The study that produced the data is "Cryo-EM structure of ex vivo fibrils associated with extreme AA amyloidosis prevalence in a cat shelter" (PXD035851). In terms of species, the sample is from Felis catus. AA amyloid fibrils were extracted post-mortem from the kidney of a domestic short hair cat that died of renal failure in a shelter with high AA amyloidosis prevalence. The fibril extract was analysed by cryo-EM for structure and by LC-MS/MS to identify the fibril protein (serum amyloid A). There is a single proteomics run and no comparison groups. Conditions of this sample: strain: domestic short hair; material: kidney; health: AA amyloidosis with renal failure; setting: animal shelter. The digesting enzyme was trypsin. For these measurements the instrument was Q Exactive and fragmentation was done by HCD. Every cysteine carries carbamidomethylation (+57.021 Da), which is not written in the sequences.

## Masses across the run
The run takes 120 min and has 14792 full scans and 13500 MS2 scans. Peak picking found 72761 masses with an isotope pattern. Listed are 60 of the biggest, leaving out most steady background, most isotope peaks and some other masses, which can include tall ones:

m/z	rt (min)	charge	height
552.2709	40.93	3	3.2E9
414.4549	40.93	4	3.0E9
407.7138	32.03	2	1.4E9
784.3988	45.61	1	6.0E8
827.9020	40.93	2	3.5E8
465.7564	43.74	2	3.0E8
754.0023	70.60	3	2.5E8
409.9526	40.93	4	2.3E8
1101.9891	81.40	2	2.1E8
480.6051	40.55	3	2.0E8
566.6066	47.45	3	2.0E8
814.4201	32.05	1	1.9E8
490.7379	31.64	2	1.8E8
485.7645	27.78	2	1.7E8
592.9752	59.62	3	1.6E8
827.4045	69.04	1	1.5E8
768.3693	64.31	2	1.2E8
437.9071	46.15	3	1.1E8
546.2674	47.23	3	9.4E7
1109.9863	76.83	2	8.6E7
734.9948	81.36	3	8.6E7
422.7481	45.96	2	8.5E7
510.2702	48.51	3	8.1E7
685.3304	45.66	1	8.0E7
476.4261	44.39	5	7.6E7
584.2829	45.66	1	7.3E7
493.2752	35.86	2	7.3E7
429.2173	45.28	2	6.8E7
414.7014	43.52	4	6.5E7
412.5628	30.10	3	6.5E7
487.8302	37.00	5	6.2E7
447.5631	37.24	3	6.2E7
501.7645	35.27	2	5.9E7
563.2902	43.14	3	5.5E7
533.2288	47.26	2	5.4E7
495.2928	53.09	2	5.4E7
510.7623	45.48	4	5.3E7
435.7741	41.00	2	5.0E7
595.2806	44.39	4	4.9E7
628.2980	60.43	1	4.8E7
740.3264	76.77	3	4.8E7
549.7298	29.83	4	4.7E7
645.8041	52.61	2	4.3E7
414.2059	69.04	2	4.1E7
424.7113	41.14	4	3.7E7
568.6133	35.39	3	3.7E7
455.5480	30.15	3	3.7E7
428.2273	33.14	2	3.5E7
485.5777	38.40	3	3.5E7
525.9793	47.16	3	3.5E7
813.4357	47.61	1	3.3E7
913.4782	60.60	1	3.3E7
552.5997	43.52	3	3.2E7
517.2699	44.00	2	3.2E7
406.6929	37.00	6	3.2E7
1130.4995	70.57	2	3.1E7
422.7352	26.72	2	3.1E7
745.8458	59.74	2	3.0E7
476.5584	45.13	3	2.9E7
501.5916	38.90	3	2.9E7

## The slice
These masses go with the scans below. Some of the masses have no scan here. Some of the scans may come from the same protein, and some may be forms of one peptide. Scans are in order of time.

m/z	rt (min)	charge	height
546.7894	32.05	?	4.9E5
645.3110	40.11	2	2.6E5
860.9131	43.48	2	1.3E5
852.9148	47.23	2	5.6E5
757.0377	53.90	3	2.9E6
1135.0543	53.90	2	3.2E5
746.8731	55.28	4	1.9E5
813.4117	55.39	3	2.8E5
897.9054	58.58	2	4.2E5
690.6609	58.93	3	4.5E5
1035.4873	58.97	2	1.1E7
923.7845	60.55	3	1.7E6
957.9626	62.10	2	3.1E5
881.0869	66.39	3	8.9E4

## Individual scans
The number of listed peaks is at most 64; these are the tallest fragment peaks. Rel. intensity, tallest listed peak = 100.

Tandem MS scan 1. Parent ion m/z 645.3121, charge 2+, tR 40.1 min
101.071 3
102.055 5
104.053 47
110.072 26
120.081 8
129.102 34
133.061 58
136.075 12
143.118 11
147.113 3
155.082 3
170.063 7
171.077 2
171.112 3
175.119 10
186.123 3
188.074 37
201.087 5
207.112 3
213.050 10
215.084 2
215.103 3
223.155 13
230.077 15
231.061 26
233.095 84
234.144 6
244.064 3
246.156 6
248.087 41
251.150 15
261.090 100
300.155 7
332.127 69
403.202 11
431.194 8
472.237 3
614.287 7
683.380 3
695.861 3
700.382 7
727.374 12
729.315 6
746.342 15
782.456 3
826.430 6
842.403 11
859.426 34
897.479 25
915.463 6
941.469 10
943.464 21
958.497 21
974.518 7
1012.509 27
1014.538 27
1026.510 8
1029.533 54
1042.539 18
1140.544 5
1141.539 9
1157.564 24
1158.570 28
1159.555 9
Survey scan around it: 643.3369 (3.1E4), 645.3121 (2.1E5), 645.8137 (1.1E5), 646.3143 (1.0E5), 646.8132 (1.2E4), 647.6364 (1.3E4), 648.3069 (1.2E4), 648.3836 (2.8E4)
Candidates, best first:
1. MEAVLRENVDN	confident, 99%
From: Apolipoprotein A-IV (APOA4, M3W955)
Ions assigned: E immonium 102.055 | M immonium 104.053 | y1 133.061 | internal AV-CO 143.118 | internal AV 171.112 | internal EA 201.087 | internal VD 215.103 | y2-H2O 230.077 | y2-NH3 231.061 | a2 233.095 | y2 248.087 | b2 261.090 | internal EAV 300.155 | b3 332.127 | a4 403.202 | b4 431.194 | b8++ 472.237 | b6 700.382 | y6-NH3 729.315 | y6 746.342 | y7-NH3 842.403 | y7 859.426 | y8-NH3 941.469 | b8 943.464 | y8 958.497 | y9-NH3 1012.509 | a9 1014.538 | y9 1029.533 | b9 1042.539 | b10-NH3 1140.544 | y10-NH3 1141.539 | b10 1157.564 | y10 1158.570

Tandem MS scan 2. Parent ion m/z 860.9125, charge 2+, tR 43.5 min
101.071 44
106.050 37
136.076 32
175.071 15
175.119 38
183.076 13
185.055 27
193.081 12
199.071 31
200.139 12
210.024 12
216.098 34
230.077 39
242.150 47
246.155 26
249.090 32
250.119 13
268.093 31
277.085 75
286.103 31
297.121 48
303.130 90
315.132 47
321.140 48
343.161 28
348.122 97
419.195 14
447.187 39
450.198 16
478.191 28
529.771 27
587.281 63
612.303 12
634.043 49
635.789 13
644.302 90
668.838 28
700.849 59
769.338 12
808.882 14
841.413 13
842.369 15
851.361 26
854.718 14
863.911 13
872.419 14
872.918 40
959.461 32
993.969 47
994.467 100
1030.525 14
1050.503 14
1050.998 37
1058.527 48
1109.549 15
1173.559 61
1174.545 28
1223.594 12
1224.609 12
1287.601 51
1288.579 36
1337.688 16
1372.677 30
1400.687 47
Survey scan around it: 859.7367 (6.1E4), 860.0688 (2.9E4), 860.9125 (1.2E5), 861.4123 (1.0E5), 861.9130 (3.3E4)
Candidates, best first:
1. M(ox)EAVLRENVDNLQSS	confident, 99%
From: Apolipoprotein A-IV (APOA4, M3W955)
Ions assigned: Q immonium 101.071 | y1 106.050 | y2-H2O 175.071 | y2 193.081 | internal QS 216.098 | internal DN 230.077 | internal LQ 242.150 | a2 249.090 | b2 277.085 | y3-H2O 303.130 | y3 321.140 | internal ENV 343.161 | b3 348.122 | a4 419.195 | b4 447.187 | b9++ 529.771 | b10++ 587.281 | b11-NH3++ 635.789 | b11++ 644.302 | b12++ 700.849 | b8 959.461 | b9 1058.527 | b10 1173.559 | b11-CH4SO 1223.594 | b11 1287.601 | b12 1400.687

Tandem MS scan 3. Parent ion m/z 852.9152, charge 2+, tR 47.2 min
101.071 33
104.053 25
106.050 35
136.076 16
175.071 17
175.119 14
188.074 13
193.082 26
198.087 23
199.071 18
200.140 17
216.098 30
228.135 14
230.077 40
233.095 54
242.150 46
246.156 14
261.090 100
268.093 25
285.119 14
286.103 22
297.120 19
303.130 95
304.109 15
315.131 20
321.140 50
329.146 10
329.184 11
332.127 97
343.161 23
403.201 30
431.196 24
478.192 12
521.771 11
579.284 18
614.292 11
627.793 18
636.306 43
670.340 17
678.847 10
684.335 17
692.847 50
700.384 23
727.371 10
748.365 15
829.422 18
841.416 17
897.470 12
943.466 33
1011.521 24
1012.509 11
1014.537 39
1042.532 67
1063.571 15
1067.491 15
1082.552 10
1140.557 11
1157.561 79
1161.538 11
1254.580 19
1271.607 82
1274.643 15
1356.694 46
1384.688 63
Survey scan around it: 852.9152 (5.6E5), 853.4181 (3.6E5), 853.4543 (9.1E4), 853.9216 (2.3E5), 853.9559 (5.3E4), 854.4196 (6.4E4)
Against scan 2, the neutral mass is about 15.99 Da lighter. Recurring here: that scan's y1, y2 and y3. Shifted by that mass: scan 2's b2 to 261.090, b3 to 332.127, b4 to 431.196, b8 to 943.466, b9 to 1042.532.
Candidates, best first:
1. MEAVLRENVDNLQSS	confident, 99%
From: Apolipoprotein A-IV (APOA4, M3W955)
Ions assigned: Q immonium 101.071 | M immonium 104.053 | y1 106.050 | y2-H2O 175.071 | y2 193.082 | internal QS-H2O 198.087 | internal NL-CO 200.140 | internal QS 216.098 | internal NL 228.135 | internal DN 230.077 | a2 233.095 | internal LQ 242.150 | b2 261.090 | y3-H2O 303.130 | y3 321.140 | internal NVD 329.146 | internal LQS 329.184 | b3 332.127 | internal ENV 343.161 | a4 403.201 | b4 431.196 | b9++ 521.771 | b10++ 579.284 | b11-NH3++ 627.793 | b11++ 636.306 | y12-NH3++ 678.847 | b12-NH3++ 684.335 | b12++ 692.847 | b6 700.384 | b13-NH3++ 748.365 | b7 829.422 | b8 943.466 | a9 1014.537 | b9 1042.532 | b10 1157.561 | y10 1161.538 | b11-NH3 1254.580 | b11 1271.607 | y11 1274.643 | a12 1356.694 | b12 1384.688

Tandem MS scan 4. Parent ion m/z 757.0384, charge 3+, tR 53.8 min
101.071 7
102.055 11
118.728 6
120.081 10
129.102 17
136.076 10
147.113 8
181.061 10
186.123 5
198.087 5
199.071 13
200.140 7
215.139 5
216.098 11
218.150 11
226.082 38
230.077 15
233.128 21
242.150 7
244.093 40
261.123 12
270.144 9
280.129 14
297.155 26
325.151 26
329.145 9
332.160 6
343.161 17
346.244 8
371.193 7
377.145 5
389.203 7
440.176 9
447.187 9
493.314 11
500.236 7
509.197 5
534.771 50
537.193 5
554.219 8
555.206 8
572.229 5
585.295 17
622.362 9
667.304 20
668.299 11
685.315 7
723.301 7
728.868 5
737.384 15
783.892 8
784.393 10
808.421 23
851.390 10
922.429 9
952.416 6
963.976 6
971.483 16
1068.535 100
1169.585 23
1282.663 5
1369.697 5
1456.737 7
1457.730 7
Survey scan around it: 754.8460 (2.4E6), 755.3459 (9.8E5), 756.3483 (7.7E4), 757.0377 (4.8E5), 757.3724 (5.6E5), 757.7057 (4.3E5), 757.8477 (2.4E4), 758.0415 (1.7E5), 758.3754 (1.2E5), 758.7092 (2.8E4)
Candidates, best first:
1. ENVDNLQSSLTPYADEFKAK	confident, 99%
From: Apolipoprotein A-IV (APOA4, M3W955)
Ions assigned: Q immonium 101.071 | a1 102.055 | F immonium 120.081 | y1-H2O 129.102 | Y immonium 136.076 | y1 147.113 | y2-H2O 200.140 | internal LT 215.139 | a2 216.098 | y2 218.150 | b2-H2O 226.082 | internal DN 230.077 | internal PY-CO 233.128 | internal LQ 242.150 | b2 244.093 | internal PY 261.123 | b3-H2O 325.151 | internal NVD 329.145 | internal PYA 332.160 | b3 343.161 | y3 346.244 | internal SSLT 389.203 | b4-H2O 440.176 | internal PYAD 447.187 | y4 493.314 | y9++ 534.771 | b5-H2O 554.219 | b5-NH3 555.206 | b5 572.229 | y10++ 585.295 | y5 622.362 | b6-H2O 667.304 | b6 685.315 | internal PYADEF 723.301 | y13++ 728.868 | y6 737.384 | y14-H2O++ 783.892 | y14-NH3++ 784.393 | y7 808.421 | y17++ 963.976 | y8 971.483 | y9 1068.535 | y10 1169.585 | y11 1282.663 | y12 1369.697 | y13 1456.737 | y13 iso1 1457.730

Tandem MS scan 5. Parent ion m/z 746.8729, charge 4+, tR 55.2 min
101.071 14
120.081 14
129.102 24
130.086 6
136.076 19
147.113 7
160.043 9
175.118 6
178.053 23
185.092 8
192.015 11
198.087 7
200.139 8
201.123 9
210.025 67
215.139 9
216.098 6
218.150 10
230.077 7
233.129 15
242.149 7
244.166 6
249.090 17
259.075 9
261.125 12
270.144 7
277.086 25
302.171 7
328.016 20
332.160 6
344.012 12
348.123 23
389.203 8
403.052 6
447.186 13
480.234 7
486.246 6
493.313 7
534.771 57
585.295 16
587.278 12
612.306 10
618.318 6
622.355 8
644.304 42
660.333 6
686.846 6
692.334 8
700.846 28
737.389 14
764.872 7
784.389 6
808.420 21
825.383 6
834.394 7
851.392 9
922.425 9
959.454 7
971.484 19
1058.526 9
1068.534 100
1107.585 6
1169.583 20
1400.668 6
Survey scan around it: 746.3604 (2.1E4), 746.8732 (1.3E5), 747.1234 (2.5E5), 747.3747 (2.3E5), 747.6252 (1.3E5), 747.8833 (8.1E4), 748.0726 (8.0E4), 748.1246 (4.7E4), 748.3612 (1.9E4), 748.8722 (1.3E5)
Against scan 2, this peptide measures about 1263.65 Da heavier. Recurring here: that scan's b2, b3, b4, b8, b9, b10++, b11++ and b12++.
Candidates, best first:
1. M(ox)EAVLRENVDNLQSSLTPYADEFKAK	confident, 99%
From: Apolipoprotein A-IV (APOA4, M3W955)
Ions assigned: Q immonium 101.071 | F immonium 120.081 | y1-H2O 129.102 | y1-NH3 130.086 | Y immonium 136.076 | y1 147.113 | internal QS-H2O 198.087 | y2-H2O 200.139 | y2-NH3 201.123 | internal LT 215.139 | internal QS 216.098 | y2 218.150 | internal DN 230.077 | internal PY-CO 233.129 | internal LQ 242.149 | a2 249.090 | b2-H2O 259.075 | internal PY 261.125 | y7+++ 270.144 | b2 277.086 | internal SLT 302.171 | internal PYA 332.160 | b3 348.123 | internal SSLT 389.203 | b4 447.186 | b8++ 480.234 | y8++ 486.246 | y4 493.313 | y9++ 534.771 | y10++ 585.295 | b10++ 587.278 | y5 622.355 | b11++ 644.304 | b12-NH3++ 692.334 | b12++ 700.846 | y6 737.389 | b13++ 764.872 | y14-NH3++ 784.389 | y7 808.420 | b8 959.454 | y8 971.484 | b9 1058.526 | y9 1068.534 | y10 1169.583

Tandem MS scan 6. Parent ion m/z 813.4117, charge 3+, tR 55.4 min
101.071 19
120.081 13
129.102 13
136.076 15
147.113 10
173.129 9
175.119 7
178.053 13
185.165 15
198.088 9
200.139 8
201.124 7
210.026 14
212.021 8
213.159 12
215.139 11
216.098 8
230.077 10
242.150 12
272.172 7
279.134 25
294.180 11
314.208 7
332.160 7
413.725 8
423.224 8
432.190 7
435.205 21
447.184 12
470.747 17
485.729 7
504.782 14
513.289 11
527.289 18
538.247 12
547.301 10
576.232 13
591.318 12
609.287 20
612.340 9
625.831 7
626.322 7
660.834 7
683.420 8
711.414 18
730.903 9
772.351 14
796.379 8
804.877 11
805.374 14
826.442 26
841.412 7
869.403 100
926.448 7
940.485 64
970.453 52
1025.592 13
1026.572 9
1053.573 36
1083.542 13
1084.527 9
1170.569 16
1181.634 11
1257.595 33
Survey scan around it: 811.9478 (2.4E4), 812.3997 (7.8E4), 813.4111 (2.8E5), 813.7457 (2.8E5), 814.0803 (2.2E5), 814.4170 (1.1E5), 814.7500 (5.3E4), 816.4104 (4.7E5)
Candidates, best first:
1. VLRENVDNLQSSLTPYADEFK	confident, 99%
From: Apolipoprotein A-IV (APOA4, M3W955)
Ions assigned: Q immonium 101.071 | F immonium 120.081 | y1-H2O 129.102 | Y immonium 136.076 | y1 147.113 | internal SL-CO 173.129 | a2 185.165 | internal QS-H2O 198.088 | internal SL 201.124 | b2 213.159 | internal LT 215.139 | internal QS 216.098 | internal DN 230.077 | internal LQ 242.150 | y2 294.180 | internal PYA 332.160 | b7++ 413.725 | y3 423.224 | y7++ 435.205 | internal PYAD 447.184 | b8++ 470.747 | y8++ 485.729 | b9++ 527.289 | y4 538.247 | internal PYADE 576.232 | b10++ 591.318 | y5 609.287 | b5 612.340 | b11-H2O++ 625.831 | b11-NH3++ 626.322 | a6 683.420 | b6 711.414 | y6 772.351 | b7 826.442 | y7 869.403 | b8 940.485 | y8 970.453 | b9 1053.573 | y9 1083.542 | y10 1170.569 | b10 1181.634 | y11 1257.595

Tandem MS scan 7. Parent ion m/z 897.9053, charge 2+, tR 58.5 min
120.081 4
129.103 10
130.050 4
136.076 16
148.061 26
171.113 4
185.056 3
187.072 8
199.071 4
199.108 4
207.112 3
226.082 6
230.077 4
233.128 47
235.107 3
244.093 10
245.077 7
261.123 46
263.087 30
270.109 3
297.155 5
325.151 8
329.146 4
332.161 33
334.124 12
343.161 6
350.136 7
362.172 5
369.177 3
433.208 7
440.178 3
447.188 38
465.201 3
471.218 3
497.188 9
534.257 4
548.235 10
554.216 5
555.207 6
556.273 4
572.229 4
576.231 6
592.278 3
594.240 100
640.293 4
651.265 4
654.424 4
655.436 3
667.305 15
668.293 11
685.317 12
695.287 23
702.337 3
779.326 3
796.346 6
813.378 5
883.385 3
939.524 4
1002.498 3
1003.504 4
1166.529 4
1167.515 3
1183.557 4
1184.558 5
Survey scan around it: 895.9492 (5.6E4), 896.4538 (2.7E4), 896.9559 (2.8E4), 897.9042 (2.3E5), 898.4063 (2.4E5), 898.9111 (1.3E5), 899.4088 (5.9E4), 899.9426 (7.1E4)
Against scan 4, the neutral mass is about 474.30 Da lighter. Shared peaks include that scan's b2, b3, b5 and b6. Moved by the same mass: that scan's y5 to 148.061 (y1 here), y6 to 263.087 (y2 here), y7 to 334.124 (y3 here), y8 to 497.188 (y4 here), y9 to 594.240 (y5 here).
Candidates, best first:
1. ENVDNLQSSLTPYADE	confident, 99%
From: Apolipoprotein A-IV (APOA4, M3W955)
Ions assigned: y1-H2O 130.050 | Y immonium 136.076 | y1 148.061 | internal TP-CO 171.113 | internal AD 187.072 | internal TP 199.108 | internal YA-CO 207.112 | b2-H2O 226.082 | internal DN 230.077 | internal PY-CO 233.128 | internal YA 235.107 | b2 244.093 | y2-H2O 245.077 | internal PY 261.123 | y2 263.087 | b3-H2O 325.151 | internal NVD 329.146 | internal PYA 332.161 | y3 334.124 | b3 343.161 | internal YAD 350.136 | internal TPY 362.172 | internal TPYA 433.208 | b4-H2O 440.178 | internal PYAD 447.188 | internal DNLQ 471.218 | y4 497.188 | b5-H2O 554.216 | b5-NH3 555.207 | b5 572.229 | y5-H2O 576.231 | y5 594.240 | b6-H2O 667.305 | b6-NH3 668.293 | b6 685.317 | y6 695.287 | b7-NH3 796.346 | b7 813.378 | b8-NH3 883.385 | b11-H2O 1183.557 | b11-H2O iso1 1184.558

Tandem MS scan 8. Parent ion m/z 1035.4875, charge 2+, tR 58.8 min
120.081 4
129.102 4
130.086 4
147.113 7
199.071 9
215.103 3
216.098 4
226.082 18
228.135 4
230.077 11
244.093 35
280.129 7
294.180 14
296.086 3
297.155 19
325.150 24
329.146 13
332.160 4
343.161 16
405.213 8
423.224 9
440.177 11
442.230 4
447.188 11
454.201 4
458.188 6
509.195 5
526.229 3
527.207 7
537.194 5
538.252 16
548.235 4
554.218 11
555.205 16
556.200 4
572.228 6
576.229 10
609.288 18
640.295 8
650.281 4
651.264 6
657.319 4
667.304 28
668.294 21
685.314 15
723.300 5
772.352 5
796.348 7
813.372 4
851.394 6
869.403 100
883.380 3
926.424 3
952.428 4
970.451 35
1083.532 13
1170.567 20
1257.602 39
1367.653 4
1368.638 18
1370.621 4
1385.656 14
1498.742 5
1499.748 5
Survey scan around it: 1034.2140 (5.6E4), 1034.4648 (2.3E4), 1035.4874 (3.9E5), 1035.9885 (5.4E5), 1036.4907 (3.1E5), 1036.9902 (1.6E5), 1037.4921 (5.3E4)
Against scan 4, this peptide measures about 199.13 Da lighter. The peaks in common include scan 4's b2, b3, b5, b6 and y1. Shifted by that mass: scan 4's y4 to 294.180 (y2 here), y5 to 423.224 (y3 here), y6 to 538.252 (y4 here), y7 to 609.288 (y5 here), y8 to 772.352 (y6 here).
Candidates, best first:
1. ENVDNLQSSLTPYADEFK	confident, 99%
From: Apolipoprotein A-IV (APOA4, M3W955)
Ions assigned: F immonium 120.081 | y1-H2O 129.102 | y1-NH3 130.086 | y1 147.113 | internal VD 215.103 | a2 216.098 | b2-H2O 226.082 | internal NL 228.135 | internal DN 230.077 | b2 244.093 | y2 294.180 | b3-H2O 325.150 | internal NVD 329.146 | internal PYA 332.160 | b3 343.161 | y3-H2O 405.213 | y3 423.224 | b4-H2O 440.177 | internal VDNL 442.230 | internal PYAD 447.188 | b4 458.188 | y4 538.252 | b5-H2O 554.218 | b5-NH3 555.205 | b5 572.228 | internal PYADE 576.229 | y5 609.288 | a6 657.319 | b6-H2O 667.304 | b6-NH3 668.294 | b6 685.314 | internal PYADEF 723.300 | y6 772.352 | b7-NH3 796.348 | b7 813.372 | y7-H2O 851.394 | y7 869.403 | b8-NH3 883.380 | y8 970.451 | y9 1083.532 | y10 1170.567 | y11 1257.602 | y12-H2O 1367.653 | y12-NH3 1368.638 | y12 1385.656 | y13 1498.742 | y13 iso1 1499.748

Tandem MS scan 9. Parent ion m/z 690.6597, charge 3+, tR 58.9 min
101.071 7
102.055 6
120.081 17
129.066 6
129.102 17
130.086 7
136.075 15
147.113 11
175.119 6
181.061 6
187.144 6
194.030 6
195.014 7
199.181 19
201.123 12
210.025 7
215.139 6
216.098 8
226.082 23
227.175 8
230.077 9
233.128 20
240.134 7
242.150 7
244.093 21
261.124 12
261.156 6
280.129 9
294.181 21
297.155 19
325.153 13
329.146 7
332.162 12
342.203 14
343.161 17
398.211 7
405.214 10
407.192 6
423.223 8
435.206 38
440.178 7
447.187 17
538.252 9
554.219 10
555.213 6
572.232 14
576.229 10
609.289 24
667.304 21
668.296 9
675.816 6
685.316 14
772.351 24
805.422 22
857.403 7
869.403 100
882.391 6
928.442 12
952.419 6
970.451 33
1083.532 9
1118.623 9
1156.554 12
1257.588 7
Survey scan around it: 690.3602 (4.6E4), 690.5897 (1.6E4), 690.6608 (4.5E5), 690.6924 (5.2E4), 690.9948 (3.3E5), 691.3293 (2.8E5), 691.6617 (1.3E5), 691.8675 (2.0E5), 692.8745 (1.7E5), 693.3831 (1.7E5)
The same neutral mass as scan 8, in a different charge state and at about the same time. Shared peaks include scan 8's y2, y3, y4, y5, y6, y7, y8 and y9.
Candidates, best first:
1. ENVDNLQSSLTPYADEFK	confident, 99%
From: Apolipoprotein A-IV (APOA4, M3W955)
Ions assigned: Q immonium 101.071 | a1 102.055 | F immonium 120.081 | y1-H2O 129.102 | y1-NH3 130.086 | Y immonium 136.075 | y1 147.113 | internal LT-CO 187.144 | internal SL 201.123 | internal LT 215.139 | a2 216.098 | b2-H2O 226.082 | internal DN 230.077 | internal PY-CO 233.128 | internal LQ 242.150 | b2 244.093 | internal PY 261.124 | y2 294.181 | b3-H2O 325.153 | internal NVD 329.146 | internal PYA 332.162 | b3 343.161 | y3-H2O 405.214 | y3 423.223 | y7++ 435.206 | b4-H2O 440.178 | internal PYAD 447.187 | y4 538.252 | b5-H2O 554.219 | b5 572.232 | internal PYADE 576.229 | y5 609.289 | b6-H2O 667.304 | b6 685.316 | y6 772.351 | y7 869.403 | b8-H2O 882.391 | y8 970.451 | y9 1083.532

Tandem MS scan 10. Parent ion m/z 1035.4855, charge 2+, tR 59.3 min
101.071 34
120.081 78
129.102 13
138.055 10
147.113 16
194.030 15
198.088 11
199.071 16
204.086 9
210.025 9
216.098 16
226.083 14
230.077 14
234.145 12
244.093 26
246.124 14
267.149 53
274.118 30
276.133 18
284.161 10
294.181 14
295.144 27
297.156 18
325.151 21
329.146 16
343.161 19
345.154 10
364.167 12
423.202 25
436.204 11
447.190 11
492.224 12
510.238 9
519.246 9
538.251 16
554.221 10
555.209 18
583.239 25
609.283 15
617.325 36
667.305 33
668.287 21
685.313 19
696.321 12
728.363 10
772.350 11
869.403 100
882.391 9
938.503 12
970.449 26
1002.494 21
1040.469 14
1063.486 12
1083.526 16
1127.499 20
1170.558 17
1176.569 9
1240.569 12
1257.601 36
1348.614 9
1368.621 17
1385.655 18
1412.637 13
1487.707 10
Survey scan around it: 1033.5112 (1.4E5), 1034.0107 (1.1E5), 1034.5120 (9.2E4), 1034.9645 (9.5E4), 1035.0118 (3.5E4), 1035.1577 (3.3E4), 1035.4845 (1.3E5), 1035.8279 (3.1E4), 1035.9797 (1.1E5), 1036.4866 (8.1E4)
The same neutral mass as scan 9, in a different charge state and at about the same time. The peaks in common include that scan's y1, y2, y4, y5, y6, y7, y8 and y9.
Candidates, best first:
1. ENVDNLQSSLTPYADEFK	confident, 99%
From: Apolipoprotein A-IV (APOA4, M3W955)
Ions assigned: Q immonium 101.071 | F immonium 120.081 | y1-H2O 129.102 | y1 147.113 | a2 216.098 | b2-H2O 226.083 | internal DN 230.077 | b2 244.093 | y2 294.181 | b3-H2O 325.151 | internal NVD 329.146 | b3 343.161 | internal PYAD 447.190 | y4 538.251 | b5-H2O 554.221 | b5-NH3 555.209 | y5 609.283 | b6-H2O 667.305 | b6-NH3 668.287 | b6 685.313 | y6 772.350 | y7 869.403 | b8-H2O 882.391 | y8 970.449 | y9 1083.526 | y10 1170.558 | y11-NH3 1240.569 | y11 1257.601 | y12-NH3 1368.621 | y12 1385.655

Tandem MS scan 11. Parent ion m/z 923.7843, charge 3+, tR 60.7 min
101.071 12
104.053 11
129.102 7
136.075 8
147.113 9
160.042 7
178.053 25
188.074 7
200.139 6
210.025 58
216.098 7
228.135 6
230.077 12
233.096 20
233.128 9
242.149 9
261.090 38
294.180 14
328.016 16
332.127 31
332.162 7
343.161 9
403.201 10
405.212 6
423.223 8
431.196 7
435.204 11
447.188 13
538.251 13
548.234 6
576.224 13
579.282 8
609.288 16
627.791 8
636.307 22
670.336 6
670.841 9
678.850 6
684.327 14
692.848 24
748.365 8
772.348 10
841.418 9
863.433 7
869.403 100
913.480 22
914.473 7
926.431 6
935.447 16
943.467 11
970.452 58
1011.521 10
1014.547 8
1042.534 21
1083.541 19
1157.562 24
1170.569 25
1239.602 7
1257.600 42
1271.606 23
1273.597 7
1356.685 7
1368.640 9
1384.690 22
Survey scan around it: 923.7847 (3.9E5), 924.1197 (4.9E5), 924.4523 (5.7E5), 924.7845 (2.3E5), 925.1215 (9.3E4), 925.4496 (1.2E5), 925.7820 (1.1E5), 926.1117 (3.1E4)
Compared with scan 6, this peptide measures about 331.12 Da heavier. The peaks in common include scan 6's y5, y6, y7, y7++, y8, y9, y10 and y11. Moved by the same mass, divided by the ion's charge: scan 6's b5 to 943.467 (b8 here), b6 to 1042.534 (b9 here), b7 to 1157.562 (b10 here), b7++ to 579.282 (b10++ here), b8 to 1271.606 (b11 here).
Candidates, best first:
1. MEAVLRENVDNLQSSLTPYADEFK	confident, 99%
From: Apolipoprotein A-IV (APOA4, M3W955)
Ions assigned: Q immonium 101.071 | M immonium 104.053 | y1-H2O 129.102 | Y immonium 136.075 | y1 147.113 | internal NL-CO 200.139 | internal QS 216.098 | internal NL 228.135 | internal DN 230.077 | a2 233.096 | internal LQ 242.149 | b2 261.090 | y2 294.180 | b3 332.127 | internal PYA 332.162 | internal ENV 343.161 | a4 403.201 | y3-H2O 405.212 | y3 423.223 | b4 431.196 | y7++ 435.204 | internal PYAD 447.188 | y4 538.251 | b10++ 579.282 | y5 609.288 | b11-NH3++ 627.791 | b11++ 636.307 | b12++ 692.848 | b13-NH3++ 748.365 | y6 772.348 | y7 869.403 | b8-NH3 926.431 | b8 943.467 | y8 970.452 | b9 1042.534 | y9 1083.541 | b10 1157.562 | y10 1170.569 | y11 1257.600 | b11 1271.606 | a12 1356.685 | y12-NH3 1368.640 | b12 1384.690

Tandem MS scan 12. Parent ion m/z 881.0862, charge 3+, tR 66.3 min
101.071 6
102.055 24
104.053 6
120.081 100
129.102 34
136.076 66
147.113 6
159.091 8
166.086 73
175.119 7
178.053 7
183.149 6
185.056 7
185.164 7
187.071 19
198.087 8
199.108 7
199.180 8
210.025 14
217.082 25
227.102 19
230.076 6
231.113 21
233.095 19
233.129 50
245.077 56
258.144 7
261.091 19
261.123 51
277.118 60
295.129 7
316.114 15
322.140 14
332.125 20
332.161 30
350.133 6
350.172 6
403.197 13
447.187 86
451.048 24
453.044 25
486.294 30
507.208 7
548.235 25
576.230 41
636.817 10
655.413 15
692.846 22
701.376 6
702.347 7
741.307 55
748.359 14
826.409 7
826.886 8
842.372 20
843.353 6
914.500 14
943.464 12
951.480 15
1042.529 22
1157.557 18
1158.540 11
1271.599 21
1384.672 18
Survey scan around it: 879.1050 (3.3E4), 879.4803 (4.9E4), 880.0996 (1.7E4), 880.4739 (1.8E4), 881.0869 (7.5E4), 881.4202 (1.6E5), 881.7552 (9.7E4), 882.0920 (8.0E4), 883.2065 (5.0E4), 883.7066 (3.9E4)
Against scan 11, this peptide measures about 128.09 Da lighter. Recurring here: that scan's b2, b3, b8, b9, b10, b11, b12 and b12++. Shifted by that mass: that scan's y2 to 166.086 (y1 here), y3 to 295.129 (y2 here), y7 to 741.307 (y6 here).
Candidates, best first:
1. MEAVLRENVDNLQSSLTPYADEF	confident, 99%
From: Apolipoprotein A-IV (APOA4, M3W955)
Ions assigned: Q immonium 101.071 | E immonium 102.055 | M immonium 104.053 | F immonium 120.081 | Y immonium 136.076 | y1 166.086 | internal AD 187.071 | internal TP 199.108 | internal DE-CO 217.082 | internal DN 230.076 | a2 233.095 | internal PY-CO 233.129 | internal DE 245.077 | b2 261.091 | internal PY 261.123 | y2-H2O 277.118 | y2 295.129 | internal ADE 316.114 | b3 332.125 | internal PYA 332.161 | internal YAD 350.133 | internal PYAD 447.187 | internal PYADE 576.230 | b12++ 692.846 | y6 741.307 | b13-NH3++ 748.359 | b8 943.464 | b9 1042.529 | b10 1157.557 | b11 1271.599 | b12 1384.672

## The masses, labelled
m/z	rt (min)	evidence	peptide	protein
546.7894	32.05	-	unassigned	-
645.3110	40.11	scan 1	MEAVLRENVDN	APOA4
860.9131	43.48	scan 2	M(ox)EAVLRENVDNLQSS	APOA4
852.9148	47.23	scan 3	MEAVLRENVDNLQSS	APOA4
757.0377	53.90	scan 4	ENVDNLQSSLTPYADEFKAK	APOA4
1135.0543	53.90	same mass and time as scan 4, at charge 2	ENVDNLQSSLTPYADEFKAK	APOA4
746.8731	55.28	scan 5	M(ox)EAVLRENVDNLQSSLTPYADEFKAK	APOA4
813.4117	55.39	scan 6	VLRENVDNLQSSLTPYADEFK	APOA4
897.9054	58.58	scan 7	ENVDNLQSSLTPYADE	APOA4
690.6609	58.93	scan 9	ENVDNLQSSLTPYADEFK	APOA4
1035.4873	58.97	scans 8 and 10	ENVDNLQSSLTPYADEFK	APOA4
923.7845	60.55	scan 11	MEAVLRENVDNLQSSLTPYADEFK	APOA4
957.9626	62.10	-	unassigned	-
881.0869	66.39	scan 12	MEAVLRENVDNLQSSLTPYADEF	APOA4

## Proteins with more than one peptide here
- Scans 1, 2, 3, 4, 5, 6, 7, 8, 9, 10, 11 and 12: 9 peptides of Apolipoprotein A-IV (APOA4, M3W955). These scans cover residues 164-189 of its 382 residues.